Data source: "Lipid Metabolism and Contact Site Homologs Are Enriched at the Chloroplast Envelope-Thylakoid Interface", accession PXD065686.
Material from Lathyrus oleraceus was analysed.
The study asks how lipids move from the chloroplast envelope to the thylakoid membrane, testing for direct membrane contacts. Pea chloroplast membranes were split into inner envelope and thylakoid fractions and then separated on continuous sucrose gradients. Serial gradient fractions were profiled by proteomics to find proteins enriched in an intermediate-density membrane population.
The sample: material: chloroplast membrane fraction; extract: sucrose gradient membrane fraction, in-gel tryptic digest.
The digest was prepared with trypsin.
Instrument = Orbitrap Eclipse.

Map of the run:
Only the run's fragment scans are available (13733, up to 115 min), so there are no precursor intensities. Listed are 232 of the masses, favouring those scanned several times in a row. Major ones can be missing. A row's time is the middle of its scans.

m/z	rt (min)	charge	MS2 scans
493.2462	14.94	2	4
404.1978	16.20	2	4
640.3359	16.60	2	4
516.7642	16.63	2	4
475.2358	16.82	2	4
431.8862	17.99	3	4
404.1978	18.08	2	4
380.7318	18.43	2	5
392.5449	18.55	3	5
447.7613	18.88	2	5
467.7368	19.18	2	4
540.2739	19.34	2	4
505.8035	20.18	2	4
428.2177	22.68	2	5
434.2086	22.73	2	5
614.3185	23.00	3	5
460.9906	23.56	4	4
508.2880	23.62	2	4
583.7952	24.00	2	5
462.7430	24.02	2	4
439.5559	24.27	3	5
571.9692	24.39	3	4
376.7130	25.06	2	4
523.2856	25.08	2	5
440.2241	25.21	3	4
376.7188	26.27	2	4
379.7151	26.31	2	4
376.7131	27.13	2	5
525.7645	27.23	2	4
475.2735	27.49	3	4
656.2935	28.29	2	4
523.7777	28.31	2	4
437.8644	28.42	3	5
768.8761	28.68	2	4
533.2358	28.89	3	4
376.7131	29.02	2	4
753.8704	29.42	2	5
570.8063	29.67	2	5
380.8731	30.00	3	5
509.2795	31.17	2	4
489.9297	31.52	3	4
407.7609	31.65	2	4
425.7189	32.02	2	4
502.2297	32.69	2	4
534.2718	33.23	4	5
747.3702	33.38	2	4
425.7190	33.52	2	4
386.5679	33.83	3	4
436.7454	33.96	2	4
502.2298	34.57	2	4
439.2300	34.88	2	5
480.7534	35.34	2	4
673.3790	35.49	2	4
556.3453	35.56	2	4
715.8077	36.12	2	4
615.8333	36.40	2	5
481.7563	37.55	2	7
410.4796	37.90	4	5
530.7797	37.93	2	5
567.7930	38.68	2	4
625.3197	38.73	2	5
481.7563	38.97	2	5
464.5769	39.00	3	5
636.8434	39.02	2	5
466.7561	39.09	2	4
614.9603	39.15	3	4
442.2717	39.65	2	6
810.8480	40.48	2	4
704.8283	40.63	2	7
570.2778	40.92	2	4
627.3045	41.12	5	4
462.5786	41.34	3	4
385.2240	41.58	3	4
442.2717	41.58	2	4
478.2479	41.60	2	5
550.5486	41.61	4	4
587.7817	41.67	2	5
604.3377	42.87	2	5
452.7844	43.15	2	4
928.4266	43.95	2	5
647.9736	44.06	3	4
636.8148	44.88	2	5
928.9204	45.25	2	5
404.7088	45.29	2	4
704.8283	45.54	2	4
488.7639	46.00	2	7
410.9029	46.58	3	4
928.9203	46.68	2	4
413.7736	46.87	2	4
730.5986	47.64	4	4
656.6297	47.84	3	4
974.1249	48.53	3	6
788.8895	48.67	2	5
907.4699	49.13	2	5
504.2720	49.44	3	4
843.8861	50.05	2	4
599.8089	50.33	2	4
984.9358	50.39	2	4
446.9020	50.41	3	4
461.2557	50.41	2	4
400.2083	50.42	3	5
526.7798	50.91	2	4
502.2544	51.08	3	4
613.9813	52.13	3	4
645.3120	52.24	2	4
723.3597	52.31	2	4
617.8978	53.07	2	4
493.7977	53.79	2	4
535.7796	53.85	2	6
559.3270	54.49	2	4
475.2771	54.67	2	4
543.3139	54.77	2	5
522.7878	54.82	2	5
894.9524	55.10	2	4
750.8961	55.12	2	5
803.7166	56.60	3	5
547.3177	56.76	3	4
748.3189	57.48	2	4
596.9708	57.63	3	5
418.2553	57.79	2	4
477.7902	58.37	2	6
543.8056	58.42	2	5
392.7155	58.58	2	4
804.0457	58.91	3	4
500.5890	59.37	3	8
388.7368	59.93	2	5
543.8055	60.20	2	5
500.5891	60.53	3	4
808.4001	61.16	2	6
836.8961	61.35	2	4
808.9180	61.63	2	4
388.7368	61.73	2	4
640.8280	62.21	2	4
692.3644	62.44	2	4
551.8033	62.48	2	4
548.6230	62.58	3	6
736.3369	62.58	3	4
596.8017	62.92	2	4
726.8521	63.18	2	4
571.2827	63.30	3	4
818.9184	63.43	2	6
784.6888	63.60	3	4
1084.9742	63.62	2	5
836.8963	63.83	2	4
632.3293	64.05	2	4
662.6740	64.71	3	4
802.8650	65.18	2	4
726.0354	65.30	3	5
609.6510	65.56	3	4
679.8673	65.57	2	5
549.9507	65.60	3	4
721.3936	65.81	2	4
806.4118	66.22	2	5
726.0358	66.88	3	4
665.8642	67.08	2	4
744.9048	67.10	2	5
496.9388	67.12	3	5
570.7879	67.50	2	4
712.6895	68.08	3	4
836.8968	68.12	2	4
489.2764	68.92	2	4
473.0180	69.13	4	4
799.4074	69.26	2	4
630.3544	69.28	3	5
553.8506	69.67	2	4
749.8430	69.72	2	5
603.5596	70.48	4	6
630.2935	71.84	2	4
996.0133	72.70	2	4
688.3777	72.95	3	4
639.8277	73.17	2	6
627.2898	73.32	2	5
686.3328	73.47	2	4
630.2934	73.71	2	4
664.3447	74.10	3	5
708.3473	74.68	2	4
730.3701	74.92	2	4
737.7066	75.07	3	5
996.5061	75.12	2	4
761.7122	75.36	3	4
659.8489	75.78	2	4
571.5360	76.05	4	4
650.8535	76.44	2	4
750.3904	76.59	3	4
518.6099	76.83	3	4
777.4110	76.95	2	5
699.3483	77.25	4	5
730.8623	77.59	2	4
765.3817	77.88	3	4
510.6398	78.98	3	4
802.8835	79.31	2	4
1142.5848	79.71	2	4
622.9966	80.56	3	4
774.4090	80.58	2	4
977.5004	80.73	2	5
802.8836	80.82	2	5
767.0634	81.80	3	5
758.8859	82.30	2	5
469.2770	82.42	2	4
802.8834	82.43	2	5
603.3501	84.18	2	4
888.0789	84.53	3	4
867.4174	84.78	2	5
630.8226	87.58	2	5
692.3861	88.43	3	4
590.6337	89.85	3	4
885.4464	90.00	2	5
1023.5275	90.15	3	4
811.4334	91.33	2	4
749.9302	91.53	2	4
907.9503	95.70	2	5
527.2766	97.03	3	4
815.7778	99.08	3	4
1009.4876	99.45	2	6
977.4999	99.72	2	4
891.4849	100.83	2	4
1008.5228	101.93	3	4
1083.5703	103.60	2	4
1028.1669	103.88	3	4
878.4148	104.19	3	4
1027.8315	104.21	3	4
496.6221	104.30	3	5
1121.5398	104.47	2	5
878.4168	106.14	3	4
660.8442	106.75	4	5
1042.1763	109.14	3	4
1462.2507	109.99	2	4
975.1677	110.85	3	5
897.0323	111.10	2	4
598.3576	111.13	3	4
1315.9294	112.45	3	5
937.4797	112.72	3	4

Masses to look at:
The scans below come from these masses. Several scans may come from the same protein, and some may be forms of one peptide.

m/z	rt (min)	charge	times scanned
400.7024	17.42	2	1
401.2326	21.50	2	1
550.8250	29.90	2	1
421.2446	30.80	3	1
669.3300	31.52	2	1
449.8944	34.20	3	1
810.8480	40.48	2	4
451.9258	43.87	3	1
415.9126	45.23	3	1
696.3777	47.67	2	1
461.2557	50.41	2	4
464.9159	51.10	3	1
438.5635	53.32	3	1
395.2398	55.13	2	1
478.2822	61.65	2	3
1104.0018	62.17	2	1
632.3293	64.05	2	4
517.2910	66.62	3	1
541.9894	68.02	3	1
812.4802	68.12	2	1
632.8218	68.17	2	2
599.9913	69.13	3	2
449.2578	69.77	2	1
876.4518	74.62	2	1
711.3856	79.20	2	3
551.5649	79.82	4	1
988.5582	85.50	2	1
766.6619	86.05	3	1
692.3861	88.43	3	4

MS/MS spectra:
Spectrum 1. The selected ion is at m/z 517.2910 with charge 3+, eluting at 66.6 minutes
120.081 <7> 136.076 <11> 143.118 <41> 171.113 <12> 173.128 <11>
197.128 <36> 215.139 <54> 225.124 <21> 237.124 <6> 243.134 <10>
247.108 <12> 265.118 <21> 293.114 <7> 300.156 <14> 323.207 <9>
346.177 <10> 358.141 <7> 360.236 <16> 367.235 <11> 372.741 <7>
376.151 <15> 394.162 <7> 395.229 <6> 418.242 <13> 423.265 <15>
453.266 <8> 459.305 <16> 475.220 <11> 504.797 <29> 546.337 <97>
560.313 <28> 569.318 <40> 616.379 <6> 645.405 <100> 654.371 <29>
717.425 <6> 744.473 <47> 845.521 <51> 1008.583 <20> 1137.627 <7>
Fragment ions:
y6: 645.41
y5: 546.34
a2: 215.14
y8: 845.52
y7: 744.47
int LG-CO: 143.12
y10++: 569.32
y9++: 504.80
y12++: 654.37
y10-H2O++: 560.31
int YT: 265.12
b2-H2O: 225.12
y9: 1008.58
y3: 360.24
y4: 459.31
int EYT-H2O: 376.15
y8++: 423.27
b3: 300.16
int LG: 171.11
int YT-H2O: 247.11
immonium Y: 136.08
b2: 243.13
y6++: 323.21
y10: 1137.63
y7++: 372.74
int EY: 293.11
int EYT: 394.16
b4-H2O: 395.23
int YT-CO: 237.12
Candidates:
* ELGLEYTVVSVGRK (secure)
Protein: ATP synthase gamma chain, chloroplastic (ATPC, P28552)

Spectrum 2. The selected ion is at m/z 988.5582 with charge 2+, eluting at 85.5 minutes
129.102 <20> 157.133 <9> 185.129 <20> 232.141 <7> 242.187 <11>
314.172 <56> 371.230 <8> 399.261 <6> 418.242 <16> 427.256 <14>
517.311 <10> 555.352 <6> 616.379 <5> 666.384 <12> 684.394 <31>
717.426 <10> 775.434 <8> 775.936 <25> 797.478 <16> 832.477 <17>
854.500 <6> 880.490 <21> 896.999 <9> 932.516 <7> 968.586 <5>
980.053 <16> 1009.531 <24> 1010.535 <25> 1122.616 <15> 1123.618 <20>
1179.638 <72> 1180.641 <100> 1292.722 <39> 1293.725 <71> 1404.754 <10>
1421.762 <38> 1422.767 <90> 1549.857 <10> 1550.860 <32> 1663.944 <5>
Fragment ions:
y11 isotope: 1180.64
y11: 1179.64
b3: 314.17
y12: 1292.72
y13: 1421.76
b6: 684.39
y9 isotope: 1010.54
y9: 1009.53
y8: 880.49
y10 isotope: 1123.62
b2: 185.13
y4: 418.24
b7: 797.48
precursor-NH3++: 980.05
y10: 1122.62
b4: 427.26
b6-H2O: 666.38
int LK: 242.19
y14: 1549.86
y7: 717.43
y5: 517.31
a2: 157.13
int ELK: 371.23
y14++: 775.43
y2: 232.14
a4: 399.26
b5: 555.35
b8: 854.50
y6: 616.38
Candidates:
* IAELKELGLEYTVVSVGR (secure)
Protein: ATP synthase gamma chain, chloroplastic (ATPC, P28552)

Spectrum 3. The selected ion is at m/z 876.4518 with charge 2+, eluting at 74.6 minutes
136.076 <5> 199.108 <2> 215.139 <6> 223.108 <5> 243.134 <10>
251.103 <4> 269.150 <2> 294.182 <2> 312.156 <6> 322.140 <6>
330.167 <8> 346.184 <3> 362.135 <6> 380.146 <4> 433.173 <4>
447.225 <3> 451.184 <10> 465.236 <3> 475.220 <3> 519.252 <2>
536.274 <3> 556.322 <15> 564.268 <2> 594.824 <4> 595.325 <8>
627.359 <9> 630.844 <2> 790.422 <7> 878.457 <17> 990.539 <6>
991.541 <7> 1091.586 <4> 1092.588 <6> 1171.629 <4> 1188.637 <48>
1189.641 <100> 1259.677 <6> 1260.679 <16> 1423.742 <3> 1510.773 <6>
Fragment ions:
y12: 1188.64
y6: 556.32
b2: 243.13
int ESYA: 451.18
y7: 627.36
b3: 330.17
y8: 790.42
y13: 1259.68
int SYA: 322.14
int ESY-H2O: 362.14
a2: 215.14
b3-H2O: 312.16
y10: 990.54
immonium Y: 136.08
int ESY: 380.15
y12++: 594.82
y11: 1091.59
y4: 346.18
b4-H2O: 475.22
a5: 536.27
int TLSY: 465.24
b5: 564.27
Candidates:
* IESYAPTLSYAPIGGGR (secure)
Protein: Protein FLUORESCENT IN BLUE LIGHT, chloroplastic (KIW84_045689, A0A9D5AX20)

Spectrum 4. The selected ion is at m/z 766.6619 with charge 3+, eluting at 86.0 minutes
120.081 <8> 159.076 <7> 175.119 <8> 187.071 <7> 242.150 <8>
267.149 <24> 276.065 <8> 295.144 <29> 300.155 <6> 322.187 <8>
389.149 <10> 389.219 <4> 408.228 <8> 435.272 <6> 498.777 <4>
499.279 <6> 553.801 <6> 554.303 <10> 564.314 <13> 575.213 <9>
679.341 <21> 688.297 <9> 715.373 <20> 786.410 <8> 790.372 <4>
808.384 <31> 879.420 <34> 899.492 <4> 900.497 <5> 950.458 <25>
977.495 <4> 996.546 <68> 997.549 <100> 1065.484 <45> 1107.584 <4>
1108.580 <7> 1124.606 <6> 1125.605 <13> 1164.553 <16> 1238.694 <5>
Fragment ions:
y9: 1065.48
y7: 879.42
y6: 808.38
y8: 950.46
y5: 679.34
y10: 1164.55
y4: 564.31
int IC(cam)D: 389.15
b6: 688.30
b5: 575.21
y1: 175.12
immonium F: 120.08
y2: 322.19
int C(cam)D: 276.07
a2: 159.08
b2: 187.07
y3: 435.27
b3: 300.16
y6-H2O: 790.37
Candidates:
* GEIC(cam)DIN(deam)GNC(cam)VDAAEDELFR (probable)
* GEIC(cam)DINGN(deam)C(cam)VDAAEDELFR (outside chance)
The site of the modification is ambiguous.
Protein: ATP synthase gamma chain, chloroplastic (ATPC, P28552)

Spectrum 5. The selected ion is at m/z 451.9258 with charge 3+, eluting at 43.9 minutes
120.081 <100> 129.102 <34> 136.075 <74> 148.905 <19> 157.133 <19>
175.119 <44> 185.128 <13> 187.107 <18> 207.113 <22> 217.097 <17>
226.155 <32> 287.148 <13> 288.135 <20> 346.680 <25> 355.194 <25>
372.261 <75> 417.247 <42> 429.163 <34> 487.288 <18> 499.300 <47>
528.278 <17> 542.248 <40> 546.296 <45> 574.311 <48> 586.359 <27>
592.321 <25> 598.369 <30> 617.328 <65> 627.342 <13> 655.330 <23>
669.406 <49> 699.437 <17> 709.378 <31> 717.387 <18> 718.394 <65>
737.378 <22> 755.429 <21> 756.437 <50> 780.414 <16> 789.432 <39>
Fragment ions:
y3: 372.26
b5: 542.25
y1-H2O: 129.10
y5: 586.36
b6: 655.33
y4: 487.29
y6: 699.44
Candidates:
* IPDSEIIVDPKK (probable)
Protein: Protein FLUORESCENT IN BLUE LIGHT, chloroplastic (KIW84_045689, A0A9D5AX20)
Apparently also in the isolation window: FRVNGYAEIER (3+), giving y1 175.12, y3 417.25, b5 574.31, y5 617.33, b6 737.38

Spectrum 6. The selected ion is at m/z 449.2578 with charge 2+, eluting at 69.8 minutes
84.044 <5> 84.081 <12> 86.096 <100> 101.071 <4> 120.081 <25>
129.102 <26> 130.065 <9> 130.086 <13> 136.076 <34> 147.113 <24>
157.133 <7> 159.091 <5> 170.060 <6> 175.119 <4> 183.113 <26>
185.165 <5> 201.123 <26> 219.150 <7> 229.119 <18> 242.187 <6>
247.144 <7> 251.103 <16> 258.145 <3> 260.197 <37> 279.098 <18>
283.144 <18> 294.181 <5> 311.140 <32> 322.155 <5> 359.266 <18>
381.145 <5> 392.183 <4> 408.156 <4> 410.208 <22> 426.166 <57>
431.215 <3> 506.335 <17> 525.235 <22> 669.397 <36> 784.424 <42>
Fragment ions:
immonium L/I: 86.10
int DYF: 426.17
y6: 784.42
y2: 260.20
y5: 669.40
immonium Y: 136.08
int YF: 311.14
y1-H2O: 129.10
a2: 201.12
immonium F: 120.08
y1: 147.11
int DYFV: 525.24
int YFV: 410.21
b2: 229.12
int DY: 279.10
y3: 359.27
int YF-CO: 283.14
y4: 506.34
int DY-CO: 251.10
y1-NH3: 130.09
immonium K-NH3: 84.08
int FV-CO: 219.15
int FV: 247.14
y2-H2O: 242.19
b3: 392.18
Candidates:
* LDYFVIK (secure)
Protein: Methyltransferase type 11 domain-containing protein (KIW84_035182, A0A9D4Y325)

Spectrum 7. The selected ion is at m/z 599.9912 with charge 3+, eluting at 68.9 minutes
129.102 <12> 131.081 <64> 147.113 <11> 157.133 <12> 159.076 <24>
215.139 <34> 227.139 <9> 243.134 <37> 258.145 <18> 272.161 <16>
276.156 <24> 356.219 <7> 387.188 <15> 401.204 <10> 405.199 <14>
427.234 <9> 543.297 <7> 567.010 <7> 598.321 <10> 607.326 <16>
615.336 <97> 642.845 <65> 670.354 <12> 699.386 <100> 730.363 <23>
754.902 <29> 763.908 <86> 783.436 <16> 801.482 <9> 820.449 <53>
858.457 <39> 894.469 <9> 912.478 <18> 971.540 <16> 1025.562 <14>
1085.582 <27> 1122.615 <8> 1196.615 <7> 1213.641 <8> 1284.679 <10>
Fragment ions:
y12++: 699.39
y5: 615.34
y13++: 763.91
y11++: 642.85
a2: 131.08
y14++: 820.45
y7: 858.46
int LE: 243.13
int LE-CO: 215.14
y13-H2O++: 754.90
y9: 1085.58
b2: 159.08
y2: 276.16
y6: 730.36
y2-H2O: 258.15
y10++: 607.33
b3: 272.16
y8: 971.54
y3-H2O: 387.19
y3: 405.20
y1-H2O: 129.10
y1: 147.11
y10-H2O++: 598.32
b4: 401.20
y11: 1284.68
y10: 1213.64
y9++: 543.30
int LEL: 356.22
y10-NH3: 1196.62
Candidates:
* SALELAQNIKDPIEEK (secure)
Protein: Protein FLUORESCENT IN BLUE LIGHT, chloroplastic (KIW84_045689, A0A9D5AX20)

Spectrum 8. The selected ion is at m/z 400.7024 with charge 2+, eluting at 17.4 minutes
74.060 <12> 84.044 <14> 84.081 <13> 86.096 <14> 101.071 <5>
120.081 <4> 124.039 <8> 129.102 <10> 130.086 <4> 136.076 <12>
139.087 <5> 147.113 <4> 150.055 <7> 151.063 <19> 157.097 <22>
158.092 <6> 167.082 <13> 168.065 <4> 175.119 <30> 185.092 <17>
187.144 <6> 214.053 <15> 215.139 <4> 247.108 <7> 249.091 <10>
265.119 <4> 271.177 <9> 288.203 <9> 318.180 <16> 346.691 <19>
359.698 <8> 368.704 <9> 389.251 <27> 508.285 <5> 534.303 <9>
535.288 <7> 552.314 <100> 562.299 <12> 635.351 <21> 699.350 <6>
Fragment ions: none
Candidates: unassigned

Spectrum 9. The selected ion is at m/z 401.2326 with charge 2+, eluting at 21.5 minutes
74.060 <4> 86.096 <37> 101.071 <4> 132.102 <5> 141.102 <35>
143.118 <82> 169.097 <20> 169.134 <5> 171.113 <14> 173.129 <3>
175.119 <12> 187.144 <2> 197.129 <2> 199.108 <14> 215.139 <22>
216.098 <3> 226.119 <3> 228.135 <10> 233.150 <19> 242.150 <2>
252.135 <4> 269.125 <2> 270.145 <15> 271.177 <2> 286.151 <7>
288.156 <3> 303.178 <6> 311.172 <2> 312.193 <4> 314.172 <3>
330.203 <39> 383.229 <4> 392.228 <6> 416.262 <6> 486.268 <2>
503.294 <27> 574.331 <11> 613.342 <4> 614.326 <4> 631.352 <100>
Fragment ions:
y6: 631.35
a2: 143.12
immonium L/I: 86.10
y4: 503.29
b2: 171.11
y1: 175.12
y5: 574.33
b3: 228.14
y2-NH3: 286.15
precursor-H2O++: 392.23
y3: 416.26
y2: 303.18
y6-NH3: 614.33
y6-H2O: 613.34
immonium Q: 101.07
int GAS: 216.10
int LQ: 242.15
y4-NH3: 486.27
Candidates:
* GLGASLQR (secure)
Protein: Protein FLUORESCENT IN BLUE LIGHT, chloroplastic (KIW84_045689, A0A9D5AX20)

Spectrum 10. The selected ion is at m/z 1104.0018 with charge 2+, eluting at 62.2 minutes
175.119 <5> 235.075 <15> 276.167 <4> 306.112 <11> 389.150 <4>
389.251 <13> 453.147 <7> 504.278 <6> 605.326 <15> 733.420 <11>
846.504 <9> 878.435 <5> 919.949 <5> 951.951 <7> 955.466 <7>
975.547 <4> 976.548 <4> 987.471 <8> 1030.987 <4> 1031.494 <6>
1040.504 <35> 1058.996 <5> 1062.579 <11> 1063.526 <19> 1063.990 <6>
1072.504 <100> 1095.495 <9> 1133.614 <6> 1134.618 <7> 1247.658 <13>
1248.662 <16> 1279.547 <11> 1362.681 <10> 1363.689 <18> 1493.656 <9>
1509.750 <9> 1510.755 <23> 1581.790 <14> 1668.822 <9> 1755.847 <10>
Fragment ions:
y11 isotope: 1248.66
b2: 235.08
y5: 605.33
y11: 1247.66
y3: 389.25
y9: 1062.58
y6: 733.42
b3: 306.11
y12: 1362.68
y7: 846.50
precursor-NH3++: 1095.50
y13: 1509.75
y10 isotope: 1134.62
b4: 453.15
y10: 1133.61
y4: 504.28
y1: 175.12
y8 isotope: 976.55
y2: 276.17
y8: 975.55
b4-CH4SO: 389.15
Candidates:
* M(ox)SAM(ox)SSAFDNASELKTDLTR (secure)
Protein: ATP synthase gamma chain, chloroplastic (ATPC, P28552)

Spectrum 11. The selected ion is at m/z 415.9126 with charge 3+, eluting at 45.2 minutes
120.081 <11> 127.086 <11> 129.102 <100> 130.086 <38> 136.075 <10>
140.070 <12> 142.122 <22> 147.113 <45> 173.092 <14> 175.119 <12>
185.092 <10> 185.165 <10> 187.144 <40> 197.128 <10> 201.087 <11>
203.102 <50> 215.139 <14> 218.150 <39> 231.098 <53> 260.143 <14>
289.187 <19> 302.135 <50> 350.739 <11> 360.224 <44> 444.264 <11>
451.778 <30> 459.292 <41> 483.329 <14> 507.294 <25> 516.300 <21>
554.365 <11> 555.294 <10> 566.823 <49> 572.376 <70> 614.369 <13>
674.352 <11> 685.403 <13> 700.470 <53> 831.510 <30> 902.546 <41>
Fragment ions:
y1-H2O: 129.10
y6: 572.38
y7: 700.47
int TE: 231.10
int TE-CO: 203.10
int TEA: 302.14
y11++: 566.82
y1: 147.11
y4: 360.22
y9: 902.55
y5: 459.29
a2: 187.14
y2: 218.15
y1-NH3: 130.09
y8: 831.51
y9++: 451.78
y10-H2O++: 507.29
y10++: 516.30
y3: 289.19
int EA-CO: 173.09
int MK: 260.14
b2: 215.14
int EA: 201.09
b6: 674.35
int AMKL: 444.26
y7++: 350.74
b2-H2O: 197.13
Candidates:
* ITEAMKLVAAAK (secure)
Protein: ATP synthase gamma chain, chloroplastic (ATPC, P28552)

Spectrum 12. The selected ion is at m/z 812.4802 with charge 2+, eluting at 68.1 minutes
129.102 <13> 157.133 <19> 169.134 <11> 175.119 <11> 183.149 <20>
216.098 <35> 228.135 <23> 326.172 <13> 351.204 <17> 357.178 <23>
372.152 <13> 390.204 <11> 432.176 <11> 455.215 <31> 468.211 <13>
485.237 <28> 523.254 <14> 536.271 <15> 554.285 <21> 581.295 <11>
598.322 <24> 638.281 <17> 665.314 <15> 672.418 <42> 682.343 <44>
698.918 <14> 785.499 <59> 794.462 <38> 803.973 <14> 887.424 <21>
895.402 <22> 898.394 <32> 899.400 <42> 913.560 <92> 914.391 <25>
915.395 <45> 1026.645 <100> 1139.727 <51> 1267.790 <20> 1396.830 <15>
Fragment ions:
y9: 1026.65
y8: 913.56
y7: 785.50
y10: 1139.73
y6: 672.42
b4: 485.24
b5: 598.32
b3: 357.18
b2: 228.14
y11: 1267.79
y12: 1396.83
precursor-NH3++: 803.97
y12++: 698.92
b4-NH3: 468.21
int NEQ: 372.15
y1-H2O: 129.10
b5-NH3: 581.30
Candidates:
* LNEQLLQINAALRK (secure)
Protein: Protein FLUORESCENT IN BLUE LIGHT, chloroplastic (KIW84_045689, A0A9D5AX20)

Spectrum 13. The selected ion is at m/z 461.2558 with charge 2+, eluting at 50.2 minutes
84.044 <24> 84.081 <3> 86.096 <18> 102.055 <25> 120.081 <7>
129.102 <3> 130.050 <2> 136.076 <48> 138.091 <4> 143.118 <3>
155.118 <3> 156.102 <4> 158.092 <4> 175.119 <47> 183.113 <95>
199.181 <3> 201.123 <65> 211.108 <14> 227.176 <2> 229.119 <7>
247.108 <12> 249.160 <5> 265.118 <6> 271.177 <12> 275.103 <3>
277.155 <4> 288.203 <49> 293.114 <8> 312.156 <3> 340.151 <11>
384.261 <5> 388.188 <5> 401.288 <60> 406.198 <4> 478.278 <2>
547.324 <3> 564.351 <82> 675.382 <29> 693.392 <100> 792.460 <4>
Fragment ions:
y5: 693.39
y4: 564.35
a2: 201.12
y3: 401.29
y2: 288.20
immonium Y: 136.08
y1: 175.12
y5-H2O: 675.38
a1: 102.06
immonium E-H2O: 84.04
immonium L/I: 86.10
b2-H2O: 211.11
y2-NH3: 271.18
b3-H2O: 340.15
int EY: 293.11
b2: 229.12
int EY-CO: 265.12
int YL-CO: 249.16
y3-NH3: 384.26
int EYL-H2O: 388.19
y6: 792.46
int EYL: 406.20
y1-NH3: 158.09
int YL: 277.16
int LL-CO: 199.18
y4-NH3: 547.32
int EY-H2O: 275.10
int LL: 227.18
Candidates:
* EVEYLLR (secure)
Protein: Ribulose bisphosphate carboxylase small subunit, chloroplastic 3 (RBCS.3A, P07689) (or a close relative)

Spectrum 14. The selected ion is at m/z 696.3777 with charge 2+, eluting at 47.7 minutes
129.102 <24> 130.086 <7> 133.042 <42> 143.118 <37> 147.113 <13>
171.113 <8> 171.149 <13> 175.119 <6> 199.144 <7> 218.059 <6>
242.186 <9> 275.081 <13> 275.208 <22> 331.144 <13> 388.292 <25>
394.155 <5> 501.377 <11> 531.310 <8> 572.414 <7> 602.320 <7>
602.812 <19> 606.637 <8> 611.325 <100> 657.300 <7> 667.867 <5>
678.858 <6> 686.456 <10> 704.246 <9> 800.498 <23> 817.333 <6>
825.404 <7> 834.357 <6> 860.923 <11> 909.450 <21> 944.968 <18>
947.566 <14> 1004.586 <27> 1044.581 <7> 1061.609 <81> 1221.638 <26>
Fragment ions:
y11++: 611.33
y10: 1061.61
immonium C(cam): 133.04
a2: 143.12
y9: 1004.59
y11: 1221.64
y3: 388.29
y1-H2O: 129.10
y7: 800.50
y2: 275.21
y11-NH3++: 602.81
y8: 947.57
b3: 331.14
y1: 147.11
int C(cam)GG: 275.08
y4: 501.38
y6: 686.46
int LK: 242.19
y10++: 531.31
b2: 171.11
y1-NH3: 130.09
y5: 572.41
y10-NH3: 1044.58
int C(cam)G: 218.06
y12++: 667.87
Candidates:
* GLC(cam)GGFNNAILKK (secure)
Protein: ATP synthase gamma chain, chloroplastic (ATPC, P28552)

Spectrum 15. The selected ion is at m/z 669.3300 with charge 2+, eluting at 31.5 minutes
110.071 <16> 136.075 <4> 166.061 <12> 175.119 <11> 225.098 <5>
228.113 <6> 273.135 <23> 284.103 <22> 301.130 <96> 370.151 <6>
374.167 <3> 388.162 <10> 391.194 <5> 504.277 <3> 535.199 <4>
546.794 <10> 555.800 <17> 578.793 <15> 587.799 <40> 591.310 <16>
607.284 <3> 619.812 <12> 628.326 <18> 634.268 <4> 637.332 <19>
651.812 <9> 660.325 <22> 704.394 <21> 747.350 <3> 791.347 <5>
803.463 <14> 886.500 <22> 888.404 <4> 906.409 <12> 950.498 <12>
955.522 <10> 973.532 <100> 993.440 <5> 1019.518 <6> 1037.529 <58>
Fragment ions:
y9-CH4SO: 973.53
b2: 301.13
y9: 1037.53
y10++: 587.80
a2: 273.14
precursor-H2O++: 660.33
y8-CH4SO: 886.50
y6: 704.39
precursor-CH4SO++: 637.33
y10-CH4SO++: 555.80
immonium H: 110.07
y5: 591.31
y10-H2O++: 578.79
y7: 803.46
y8: 950.50
y1: 175.12
b3: 388.16
b3-H2O: 370.15
y9-H2O: 1019.52
int HS: 225.10
y3: 391.19
b5: 634.27
immonium Y: 136.08
b4: 535.20
y4: 504.28
b6: 747.35
y3-NH3: 374.17
Candidates:
* YHSM(ox)VLSISER (secure)
Protein: Protein FLUORESCENT IN BLUE LIGHT, chloroplastic (KIW84_045689, A0A9D5AX20)

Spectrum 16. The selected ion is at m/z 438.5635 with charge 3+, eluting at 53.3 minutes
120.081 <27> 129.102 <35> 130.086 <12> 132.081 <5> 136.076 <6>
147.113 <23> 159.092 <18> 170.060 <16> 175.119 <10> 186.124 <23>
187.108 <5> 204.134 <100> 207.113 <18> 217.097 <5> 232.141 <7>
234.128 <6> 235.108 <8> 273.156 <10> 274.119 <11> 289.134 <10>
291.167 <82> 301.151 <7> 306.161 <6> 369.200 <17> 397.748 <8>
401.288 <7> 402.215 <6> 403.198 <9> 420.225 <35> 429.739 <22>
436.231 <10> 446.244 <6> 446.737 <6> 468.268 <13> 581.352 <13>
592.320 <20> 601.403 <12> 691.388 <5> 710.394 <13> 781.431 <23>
Fragment ions:
immonium F: 120.08
y7: 781.43
immonium W: 159.09
y3: 369.20
y6: 710.39
y4: 468.27
y5: 581.35
y1: 175.12
y2: 232.14
a2: 306.16
y8-H2O++: 446.24
y8-NH3++: 446.74
Candidates:
* WFAQAELVHGR (secure)
Protein: Chlorophyll a-b binding protein, chloroplastic (KIW84_013739, A0A9D5BL80)

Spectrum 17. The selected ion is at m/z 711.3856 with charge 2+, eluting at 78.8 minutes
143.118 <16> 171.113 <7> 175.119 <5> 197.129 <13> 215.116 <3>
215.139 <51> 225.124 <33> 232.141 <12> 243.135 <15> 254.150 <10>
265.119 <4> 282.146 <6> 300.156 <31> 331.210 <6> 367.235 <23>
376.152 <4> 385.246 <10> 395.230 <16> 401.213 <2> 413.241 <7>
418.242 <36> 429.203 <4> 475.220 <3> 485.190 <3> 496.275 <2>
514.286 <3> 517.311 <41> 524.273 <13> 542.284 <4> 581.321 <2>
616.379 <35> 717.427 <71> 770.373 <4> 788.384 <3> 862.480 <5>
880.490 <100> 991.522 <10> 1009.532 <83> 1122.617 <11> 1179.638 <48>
Against scan 1, the neutral mass is about 128.09 Da lighter. The peaks in common include that scan's b2 and b3. Moved by the same mass: scan 1's y3 to 232.14 (y2 here), y4 to 331.21 (y3 here), y5 to 418.24 (y4 here), y6 to 517.31 (y5 here), y7 to 616.38 (y6 here).
Fragment ions:
y8: 880.49
y9: 1009.53
y7: 717.43
a2: 215.14
y11: 1179.64
y5: 517.31
y4: 418.24
y6: 616.38
b2-H2O: 225.12
b3: 300.16
int LG-CO: 143.12
b4-H2O: 395.23
b2: 243.14
b5-H2O: 524.27
y2: 232.14
y10: 1122.62
a4: 385.25
y9-H2O: 991.52
b4: 413.24
int LG: 171.11
y3: 331.21
b3-H2O: 282.15
y1: 175.12
y8-H2O: 862.48
b5: 542.28
int YT: 265.12
a5: 514.29
b7-H2O: 788.38
y2-NH3: 215.12
y4-NH3: 401.21
y11-H2O++: 581.32
Candidates:
* ELGLEYTVVSVGR (secure)
Protein: ATP synthase gamma chain, chloroplastic (ATPC, P28552)

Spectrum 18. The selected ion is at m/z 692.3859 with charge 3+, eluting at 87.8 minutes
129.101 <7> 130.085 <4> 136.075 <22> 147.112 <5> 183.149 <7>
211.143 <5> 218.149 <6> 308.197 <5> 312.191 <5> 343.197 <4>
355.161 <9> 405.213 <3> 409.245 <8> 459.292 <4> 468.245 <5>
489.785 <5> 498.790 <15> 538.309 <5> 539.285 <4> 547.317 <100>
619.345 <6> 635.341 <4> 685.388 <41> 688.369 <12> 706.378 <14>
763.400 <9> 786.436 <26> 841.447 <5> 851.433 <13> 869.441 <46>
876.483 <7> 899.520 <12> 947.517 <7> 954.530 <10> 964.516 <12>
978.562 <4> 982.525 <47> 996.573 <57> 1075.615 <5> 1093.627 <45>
Fragment ions:
y10++: 547.32
y9: 996.57
b8: 982.53
b7: 869.44
y10: 1093.63
y6: 685.39
y7: 786.44
immonium Y: 136.08
y9++: 498.79
b6: 706.38
b7-H2O: 851.43
b8-H2O: 964.52
y8: 899.52
b6-H2O: 688.37
a8: 954.53
int PEQ: 355.16
int PPLT: 409.25
y1-H2O: 129.10
int LP-CO: 183.15
y2: 218.15
b5: 619.35
y9-H2O++: 489.79
a7: 841.45
int LPP: 308.20
y1: 147.11
int PLT: 312.19
y10-H2O++: 538.31
int LP: 211.14
int PEQL: 468.25
y10-H2O: 1075.62
int PEQLA: 539.29
y6++: 343.20
y4: 459.29
y9-H2O: 978.56
y1-NH3: 130.09
int PPLTPE: 635.34
b3: 405.21
Candidates:
* KFETLSYLPPLTPEQLAK (secure)
Protein: a variant or close relative of Ribulose bisphosphate carboxylase small subunit, chloroplastic 3 (RBCS.3A, P07689)

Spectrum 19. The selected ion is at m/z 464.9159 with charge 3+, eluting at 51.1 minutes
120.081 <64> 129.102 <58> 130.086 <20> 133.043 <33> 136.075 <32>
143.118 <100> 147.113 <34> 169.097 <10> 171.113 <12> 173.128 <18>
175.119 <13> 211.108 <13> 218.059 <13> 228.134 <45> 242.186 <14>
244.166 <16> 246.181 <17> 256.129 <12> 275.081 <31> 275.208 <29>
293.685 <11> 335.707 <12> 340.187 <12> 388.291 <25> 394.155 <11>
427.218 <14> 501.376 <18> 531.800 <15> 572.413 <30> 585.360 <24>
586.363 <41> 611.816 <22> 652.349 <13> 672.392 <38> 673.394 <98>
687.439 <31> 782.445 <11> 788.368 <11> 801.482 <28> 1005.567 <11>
Relative to scan 14, this peptide measures about 0.99 Da heavier. The peaks in common include scan 14's b2, y1, y2, y3, y4 and y5. Shifted by that mass, divided by the ion's charge: scan 14's y6 to 687.44, y7 to 801.48, y9 to 1005.57, y10++ to 531.80, y11++ to 611.82.
Fragment ions:
a2: 143.12
immonium F: 120.08
y1-H2O: 129.10
y1: 147.11
immonium C(cam): 133.04
y6: 687.44
int C(cam)GG: 275.08
y5: 572.41
y2: 275.21
y7: 801.48
y3: 388.29
y11++: 611.82
y1-NH3: 130.09
y4: 501.38
y10++: 531.80
int LK: 242.19
int C(cam)G: 218.06
y6-NH3++: 335.71
b2: 171.11
y9: 1005.57
Candidates:
* GLC(cam)GGFNN(deam)AILKK (probable)
Protein: ATP synthase gamma chain, chloroplastic (ATPC, P28552)

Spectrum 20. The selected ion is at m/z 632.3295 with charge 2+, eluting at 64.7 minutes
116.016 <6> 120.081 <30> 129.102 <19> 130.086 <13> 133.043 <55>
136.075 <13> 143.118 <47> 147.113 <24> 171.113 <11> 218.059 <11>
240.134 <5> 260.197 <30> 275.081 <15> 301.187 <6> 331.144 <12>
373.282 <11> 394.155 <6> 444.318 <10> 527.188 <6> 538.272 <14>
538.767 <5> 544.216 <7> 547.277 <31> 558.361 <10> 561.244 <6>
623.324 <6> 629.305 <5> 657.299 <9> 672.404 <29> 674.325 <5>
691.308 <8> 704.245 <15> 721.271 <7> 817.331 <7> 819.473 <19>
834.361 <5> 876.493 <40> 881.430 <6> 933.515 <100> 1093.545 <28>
Relative to scan 14, the neutral mass is about 128.10 Da lighter. Recurring here: scan 14's b2, b3 and y1. Shifted by that mass: scan 14's y3 to 260.20 (y2 here), y4 to 373.28 (y3 here), y5 to 444.32 (y4 here), y6 to 558.36 (y5 here), y7 to 672.40 (y6 here).
Fragment ions:
y9: 933.52
immonium C(cam): 133.04
a2: 143.12
y8: 876.49
y10++: 547.28
y2: 260.20
immonium F: 120.08
y6: 672.40
y10: 1093.55
y1: 147.11
y7: 819.47
y1-H2O: 129.10
int C(cam)GG: 275.08
y1-NH3: 130.09
b3: 331.14
b2: 171.11
int C(cam)G: 218.06
y3: 373.28
y5: 558.36
y4: 444.32
precursor-H2O++: 623.32
y10-NH3++: 538.77
Candidates:
* GLC(cam)GGFNNAILK (secure)
Protein: ATP synthase gamma chain, chloroplastic (ATPC, P28552)

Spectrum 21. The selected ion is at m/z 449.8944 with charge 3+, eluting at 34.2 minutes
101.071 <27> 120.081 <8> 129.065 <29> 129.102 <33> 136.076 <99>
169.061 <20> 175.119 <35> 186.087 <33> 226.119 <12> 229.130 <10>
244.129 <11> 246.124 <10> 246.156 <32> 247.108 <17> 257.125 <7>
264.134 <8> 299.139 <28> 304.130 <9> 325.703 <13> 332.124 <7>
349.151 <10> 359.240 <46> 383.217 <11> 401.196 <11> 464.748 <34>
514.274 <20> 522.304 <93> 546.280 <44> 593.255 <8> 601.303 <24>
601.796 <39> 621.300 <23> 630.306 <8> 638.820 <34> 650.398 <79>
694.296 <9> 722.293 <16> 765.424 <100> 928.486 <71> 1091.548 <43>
Fragment ions:
y6: 765.42
immonium Y: 136.08
y4: 522.30
y5: 650.40
y7: 928.49
y3: 359.24
y8++: 546.28
y8: 1091.55
y9-NH3++: 601.80
y1: 175.12
y10++: 638.82
y7++: 464.75
int GQ: 186.09
y2: 246.16
b2: 129.07
a2: 101.07
y9-H2O++: 601.30
y5++: 325.70
y6++: 383.22
int DK: 244.13
a3: 229.13
int GQY: 349.15
y10-NH3++: 630.31
b3: 257.13
Candidates:
* AGQYYDKYIAR (secure)
Protein: Protein FLUORESCENT IN BLUE LIGHT, chloroplastic (KIW84_045689, A0A9D5AX20)

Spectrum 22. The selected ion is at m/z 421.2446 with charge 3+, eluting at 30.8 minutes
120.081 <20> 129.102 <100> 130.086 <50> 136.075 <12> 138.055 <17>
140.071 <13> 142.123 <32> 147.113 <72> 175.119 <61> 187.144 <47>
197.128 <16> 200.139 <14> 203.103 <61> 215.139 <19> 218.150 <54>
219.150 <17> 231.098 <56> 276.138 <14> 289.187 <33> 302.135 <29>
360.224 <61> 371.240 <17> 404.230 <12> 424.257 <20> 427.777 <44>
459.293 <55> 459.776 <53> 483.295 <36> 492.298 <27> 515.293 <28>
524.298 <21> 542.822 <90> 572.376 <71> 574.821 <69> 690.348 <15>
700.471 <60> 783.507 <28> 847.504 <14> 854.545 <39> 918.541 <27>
Compared with scan 11, the neutral mass is about 16.00 Da heavier. Recurring here: that scan's b2, y1, y2, y3, y4, y5, y6 and y7. Shifted by that mass, divided by the ion's charge: that scan's b6 to 690.35, y8 to 847.50, y9 to 918.54, y9++ to 459.78, y10++ to 524.30.
Fragment ions:
y1-H2O: 129.10
y11-CH4SO++: 542.82
y1: 147.11
y6: 572.38
y11++: 574.82
y4: 360.22
int TE-CO: 203.10
y7: 700.47
int TE: 231.10
y5: 459.29
y2: 218.15
y9++: 459.78
y1-NH3: 130.09
a2: 187.14
y9-CH4SO++: 427.78
y9-CH4SO: 854.55
y3: 289.19
int TEA: 302.14
y8-CH4SO: 783.51
y10-H2O++: 515.29
y9: 918.54
y10-CH4SO++: 492.30
y10++: 524.30
y8++: 424.26
b2: 215.14
b2-H2O: 197.13
b6: 690.35
y8: 847.50
int M(ox)K: 276.14
y2-H2O: 200.14
Candidates:
* ITEAM(ox)KLVAAAK (secure)
Protein: ATP synthase gamma chain, chloroplastic (ATPC, P28552)

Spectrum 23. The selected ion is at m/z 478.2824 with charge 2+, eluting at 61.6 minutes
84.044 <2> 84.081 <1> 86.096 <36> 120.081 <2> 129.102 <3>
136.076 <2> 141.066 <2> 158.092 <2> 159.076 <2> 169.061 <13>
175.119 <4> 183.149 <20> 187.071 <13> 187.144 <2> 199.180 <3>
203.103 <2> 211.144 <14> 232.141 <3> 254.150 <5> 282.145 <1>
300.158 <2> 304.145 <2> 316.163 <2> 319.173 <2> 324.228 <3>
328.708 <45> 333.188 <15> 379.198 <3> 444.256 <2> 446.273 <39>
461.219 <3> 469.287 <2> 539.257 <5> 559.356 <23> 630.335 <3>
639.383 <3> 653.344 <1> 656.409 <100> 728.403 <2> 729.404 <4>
Fragment ions:
y6: 656.41
y6++: 328.71
y4: 446.27
immonium L/I: 86.10
y5: 559.36
int IP-CO: 183.15
int IP: 211.14
b2: 187.07
b2-H2O: 169.06
y1: 175.12
y2: 232.14
b4-H2O: 379.20
y6-NH3: 639.38
int IPI: 324.23
immonium E-H2O: 84.04
b3: 300.16
a2: 159.08
y1-NH3: 158.09
b3-H2O: 282.15
Candidates:
* GEIPITIGR (probable)
* GEIPIITGR (outside chance)
These differ by one swap of neighbours.
Protein: non-specific serine/threonine protein kinase (KIW84_072205, A0A9D4VLI0)

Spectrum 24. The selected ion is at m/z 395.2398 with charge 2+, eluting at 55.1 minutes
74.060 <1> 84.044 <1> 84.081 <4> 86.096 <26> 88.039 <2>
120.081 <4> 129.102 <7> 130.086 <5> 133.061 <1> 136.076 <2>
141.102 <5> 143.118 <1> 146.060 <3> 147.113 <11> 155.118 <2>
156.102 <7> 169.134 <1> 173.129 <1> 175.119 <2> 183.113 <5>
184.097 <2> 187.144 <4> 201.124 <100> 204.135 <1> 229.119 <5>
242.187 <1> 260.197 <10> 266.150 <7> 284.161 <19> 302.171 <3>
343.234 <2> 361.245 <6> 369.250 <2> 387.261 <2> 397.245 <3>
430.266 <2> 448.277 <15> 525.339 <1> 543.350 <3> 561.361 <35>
Fragment ions:
a2: 201.12
y5: 561.36
immonium L/I: 86.10
int LST-H2O: 284.16
y4: 448.28
y1: 147.11
y2: 260.20
y1-H2O: 129.10
y3: 361.25
y1-NH3: 130.09
b2: 229.12
immonium K-NH3: 84.08
y5-H2O: 543.35
int LST: 302.17
a1: 88.04
y3-H2O: 343.23
y4-H2O: 430.27
y2-H2O: 242.19
immonium T: 74.06
Candidates:
* DILSTIK (secure)
Protein: ATP synthase subunit alpha, mitochondrial (ATPA, P05493)

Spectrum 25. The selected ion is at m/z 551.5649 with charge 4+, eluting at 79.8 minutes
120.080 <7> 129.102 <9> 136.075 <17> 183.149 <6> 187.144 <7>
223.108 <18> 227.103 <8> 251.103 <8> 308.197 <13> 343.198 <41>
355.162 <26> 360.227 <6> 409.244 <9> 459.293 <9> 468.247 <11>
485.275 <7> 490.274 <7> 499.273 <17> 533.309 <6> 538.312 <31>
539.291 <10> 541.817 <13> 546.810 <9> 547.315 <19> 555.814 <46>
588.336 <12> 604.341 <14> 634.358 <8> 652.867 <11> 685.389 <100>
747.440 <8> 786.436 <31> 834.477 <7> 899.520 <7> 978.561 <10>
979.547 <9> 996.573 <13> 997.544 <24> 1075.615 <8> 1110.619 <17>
Against scan 18, this peptide measures about 128.09 Da heavier. Shared peaks include scan 18's y4, y6, y6++, y7, y8, y9 and y10++. Moved by the same mass: that scan's b3 to 533.31 (b4 here), b5 to 747.44 (b6 here), b6 to 834.48 (b7 here), b7 to 997.54 (b8 here), b8 to 1110.62 (b9 here).
Fragment ions:
y6: 685.39
b9++: 555.81
y6++: 343.20
y7: 786.44
y10-H2O++: 538.31
int PEQ: 355.16
b8: 997.54
y10++: 547.32
int SY-CO: 223.11
immonium Y: 136.08
b8++: 499.27
b9: 1110.62
b10++: 604.34
y9: 996.57
int LPP: 308.20
y5: 588.34
int PEQL: 468.25
b11++: 652.87
y9-H2O: 978.56
y4: 459.29
y9-NH3: 979.55
b2++: 129.10
int PPLT: 409.24
b9-H2O++: 546.81
int PE: 227.10
y10-H2O: 1075.62
int SY: 251.10
b6: 747.44
b5: 634.36
y8: 899.52
b7: 834.48
immonium F: 120.08
b4: 533.31
Candidates:
* KKFETLSYLPPLTPEQLAK (secure)
Protein: a variant or close relative of Ribulose bisphosphate carboxylase small subunit, chloroplastic 3 (RBCS.3A, P07689)

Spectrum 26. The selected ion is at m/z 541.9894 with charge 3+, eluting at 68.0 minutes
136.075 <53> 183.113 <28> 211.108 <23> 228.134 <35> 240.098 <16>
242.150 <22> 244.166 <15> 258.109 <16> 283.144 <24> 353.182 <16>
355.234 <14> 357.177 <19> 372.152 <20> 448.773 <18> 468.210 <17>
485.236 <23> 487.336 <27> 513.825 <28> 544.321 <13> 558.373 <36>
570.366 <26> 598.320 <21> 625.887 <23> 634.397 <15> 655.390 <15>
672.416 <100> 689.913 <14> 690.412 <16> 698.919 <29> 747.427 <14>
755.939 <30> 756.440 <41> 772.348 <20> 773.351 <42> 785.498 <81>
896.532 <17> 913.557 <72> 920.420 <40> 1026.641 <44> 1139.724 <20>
The same neutral mass as scan 12, in a different charge state and at about the same time. The peaks in common include that scan's b4, b5, y6, y7, y8, y9, y10 and y12++.
Fragment ions:
y6: 672.42
y7: 785.50
y8: 913.56
y9: 1026.64
y13++ isotope: 756.44
y5: 558.37
b2: 228.13
y13++: 755.94
y12++: 698.92
y9++: 513.83
y4: 487.34
y10++: 570.37
b2-NH3: 211.11
y11-NH3++: 625.89
b4: 485.24
int QL: 242.15
b5: 598.32
y10: 1139.72
int NEQ: 372.15
b3: 357.18
y8-NH3++: 448.77
b4-NH3: 468.21
y8-NH3: 896.53
y12-NH3++: 690.41
int EQ-H2O: 240.10
int EQ: 258.11
y11++: 634.40
y6-NH3: 655.39
y12-H2O++: 689.91
y13-NH3++: 747.43
int QLL: 355.23
Candidates:
* LNEQLLQINAALRK (secure)
Protein: Protein FLUORESCENT IN BLUE LIGHT, chloroplastic (KIW84_045689, A0A9D5AX20)

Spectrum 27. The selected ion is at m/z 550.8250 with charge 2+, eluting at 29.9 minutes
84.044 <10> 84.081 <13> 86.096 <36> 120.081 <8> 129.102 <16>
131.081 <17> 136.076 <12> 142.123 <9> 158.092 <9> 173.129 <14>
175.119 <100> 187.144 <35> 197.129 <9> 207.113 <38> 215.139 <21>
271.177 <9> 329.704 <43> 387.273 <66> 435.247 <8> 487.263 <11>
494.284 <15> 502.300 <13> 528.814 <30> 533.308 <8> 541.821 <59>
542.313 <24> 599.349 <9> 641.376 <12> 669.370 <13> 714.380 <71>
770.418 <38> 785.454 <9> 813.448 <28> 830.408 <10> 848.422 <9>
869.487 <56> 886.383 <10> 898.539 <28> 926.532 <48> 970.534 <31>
Fragment ions:
y1: 175.12
b6: 714.38
y3: 387.27
precursor-H2O++: 541.82
y7-NH3: 869.49
b8: 926.53
y5++: 329.70
y6-NH3: 770.42
immonium L/I: 86.10
a2: 187.14
y8-NH3: 970.53
b7: 813.45
a8: 898.54
precursor-NH3++: 542.31
b2: 215.14
y8++: 494.28
y4: 502.30
y5-NH3: 641.38
immonium E-H2O: 84.04
y1-NH3: 158.09
b2-H2O: 197.13
b5: 599.35
y2-NH3: 271.18
a7: 785.45
y7-NH3++: 435.25
Candidates:
* LTVERDVIR (secure)
Protein: ATP synthase gamma chain, chloroplastic (ATPC, P28552)

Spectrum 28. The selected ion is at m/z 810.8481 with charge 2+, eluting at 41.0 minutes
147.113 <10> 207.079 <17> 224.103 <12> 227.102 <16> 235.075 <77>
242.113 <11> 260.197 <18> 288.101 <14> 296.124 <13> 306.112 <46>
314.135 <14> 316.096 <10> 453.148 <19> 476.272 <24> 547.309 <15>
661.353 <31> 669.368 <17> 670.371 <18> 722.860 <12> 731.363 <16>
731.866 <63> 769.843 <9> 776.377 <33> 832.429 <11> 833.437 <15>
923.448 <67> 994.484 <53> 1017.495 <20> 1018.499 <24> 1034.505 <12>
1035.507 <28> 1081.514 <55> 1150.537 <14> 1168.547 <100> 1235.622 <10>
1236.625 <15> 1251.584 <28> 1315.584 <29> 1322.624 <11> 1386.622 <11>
Against scan 10, the neutral mass is about 586.31 Da lighter. The peaks in common include that scan's b2, b3 and b4. Moved by the same mass: that scan's y6 to 147.11 (y1 here), y7 to 260.20 (y2 here), y9 to 476.27 (y4 here), y10 to 547.31 (y5 here), y11 to 661.35 (y6 here).
Fragment ions:
y11: 1168.55
b2: 235.08
y8: 923.45
y10: 1081.51
y9: 994.48
b3: 306.11
y7: 776.38
y6: 661.35
y12: 1315.58
y12-CH4SO: 1251.58
y4: 476.27
b4: 453.15
y2: 260.20
a2: 207.08
y5: 547.31
b3-H2O: 288.10
y11-H2O: 1150.54
b3-CH4SO: 242.11
y13-CH4SO: 1322.62
y13: 1386.62
y1: 147.11
Candidates:
* M(ox)SAM(ox)SSAFDNASELK (secure)
Protein: ATP synthase gamma chain, chloroplastic (ATPC, P28552)

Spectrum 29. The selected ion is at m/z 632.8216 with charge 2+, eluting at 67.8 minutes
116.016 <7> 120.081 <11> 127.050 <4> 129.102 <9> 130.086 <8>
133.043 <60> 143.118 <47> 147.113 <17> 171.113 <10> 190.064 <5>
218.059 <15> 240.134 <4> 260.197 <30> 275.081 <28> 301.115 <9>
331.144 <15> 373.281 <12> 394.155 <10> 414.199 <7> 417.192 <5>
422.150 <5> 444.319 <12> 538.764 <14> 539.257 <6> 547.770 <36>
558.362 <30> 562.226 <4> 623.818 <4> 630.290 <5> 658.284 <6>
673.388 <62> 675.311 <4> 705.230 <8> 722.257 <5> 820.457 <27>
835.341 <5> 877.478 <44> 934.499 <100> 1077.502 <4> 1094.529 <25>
Relative to scan 20, this peptide measures about 0.98 Da heavier. Recurring here: that scan's b2, b3, y1, y2, y3, y4 and y5. Moved by the same mass: that scan's y6 to 673.39, y7 to 820.46, y8 to 877.48, y9 to 934.50, y10 to 1094.53.
Fragment ions:
y9: 934.50
y6: 673.39
immonium C(cam): 133.04
a2: 143.12
y8: 877.48
y10++: 547.77
y5: 558.36
y2: 260.20
int C(cam)GG: 275.08
y7: 820.46
y10: 1094.53
y1: 147.11
int C(cam)G: 218.06
b3: 331.14
y3: 373.28
y4: 444.32
immonium F: 120.08
b2: 171.11
y1-H2O: 129.10
int N(deam)NA: 301.12
y1-NH3: 130.09
int N(deam)NAI: 414.20
y10-NH3++: 539.26
int C(cam)G-CO: 190.06
int C(cam)GGF: 422.15
y10-NH3: 1077.50
precursor-H2O++: 623.82
Candidates:
* GLC(cam)GGFN(deam)NAILK (probable)
Protein: ATP synthase gamma chain, chloroplastic (ATPC, P28552)

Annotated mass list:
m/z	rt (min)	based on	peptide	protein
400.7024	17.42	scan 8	unassigned	-
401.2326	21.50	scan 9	GLGASLQR	Protein FLUORESCENT IN BLUE LIGHT, chloroplastic (A0A9D5AX20)
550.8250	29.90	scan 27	LTVERDVIR	ATPC
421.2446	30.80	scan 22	ITEAM(ox)KLVAAAK	ATPC
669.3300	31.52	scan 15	YHSM(ox)VLSISER	Protein FLUORESCENT IN BLUE LIGHT, chloroplastic (A0A9D5AX20)
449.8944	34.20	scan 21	AGQYYDKYIAR	Protein FLUORESCENT IN BLUE LIGHT, chloroplastic (A0A9D5AX20)
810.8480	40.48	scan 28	M(ox)SAM(ox)SSAFDNASELK	ATPC
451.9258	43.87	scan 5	IPDSEIIVDPKK	Protein FLUORESCENT IN BLUE LIGHT, chloroplastic (A0A9D5AX20)
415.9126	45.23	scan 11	ITEAMKLVAAAK	ATPC
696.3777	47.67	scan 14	GLC(cam)GGFNNAILKK	ATPC
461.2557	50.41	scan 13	EVEYLLR	RBCS.3A (or a close relative)
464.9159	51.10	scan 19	GLC(cam)GGFNN(deam)AILKK	ATPC
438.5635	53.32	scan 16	WFAQAELVHGR	Chlorophyll a-b binding protein, chloroplastic (A0A9D5BL80)
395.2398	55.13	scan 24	DILSTIK	ATPA
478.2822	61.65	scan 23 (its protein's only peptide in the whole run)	GEIPITIGR	non-specific serine/threonine protein kinase (A0A9D4VLI0) (rests on one peptide)
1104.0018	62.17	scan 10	M(ox)SAM(ox)SSAFDNASELKTDLTR	ATPC
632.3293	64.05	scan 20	GLC(cam)GGFNNAILK	ATPC
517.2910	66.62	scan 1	ELGLEYTVVSVGRK	ATPC
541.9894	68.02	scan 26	LNEQLLQINAALRK	Protein FLUORESCENT IN BLUE LIGHT, chloroplastic (A0A9D5AX20)
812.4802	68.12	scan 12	LNEQLLQINAALRK	Protein FLUORESCENT IN BLUE LIGHT, chloroplastic (A0A9D5AX20)
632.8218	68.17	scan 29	GLC(cam)GGFN(deam)NAILK	ATPC
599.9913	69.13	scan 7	SALELAQNIKDPIEEK	Protein FLUORESCENT IN BLUE LIGHT, chloroplastic (A0A9D5AX20)
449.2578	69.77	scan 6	LDYFVIK	Methyltransferase type 11 domain-containing protein (A0A9D4Y325)
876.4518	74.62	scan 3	IESYAPTLSYAPIGGGR	Protein FLUORESCENT IN BLUE LIGHT, chloroplastic (A0A9D5AX20)
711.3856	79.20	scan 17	ELGLEYTVVSVGR	ATPC
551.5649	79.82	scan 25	KKFETLSYLPPLTPEQLAK	a variant or close relative of RBCS.3A
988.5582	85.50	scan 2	IAELKELGLEYTVVSVGR	ATPC
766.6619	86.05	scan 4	GEIC(cam)DIN(deam)GNC(cam)VDAAEDELFR (site uncertain)	ATPC
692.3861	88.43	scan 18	KFETLSYLPPLTPEQLAK	a variant or close relative of RBCS.3A

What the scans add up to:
- Scans 1, 2, 4, 10, 11, 14, 17, 19, 20, 22, 27, 28 and 29: 10 peptides of ATP synthase gamma chain, chloroplastic (ATPC, P28552). These scans cover residues 70-81, 138-150, 155-173, 247-266, 274-282 and 330-349 of its 376 residues.
- Scans 3, 5, 7, 9, 12, 15, 21 and 26: 7 peptides of Protein FLUORESCENT IN BLUE LIGHT, chloroplastic (KIW84_045689, A0A9D5AX20). These scans cover residues 139-152, 156-184, 212-227, 232-239, 249-259 and 286-296 of its 300 residues.
- Scans 13, 18 and 25: 3 peptides of Ribulose bisphosphate carboxylase small subunit, chloroplastic 3 (RBCS.3A, P07689) or of its close relatives.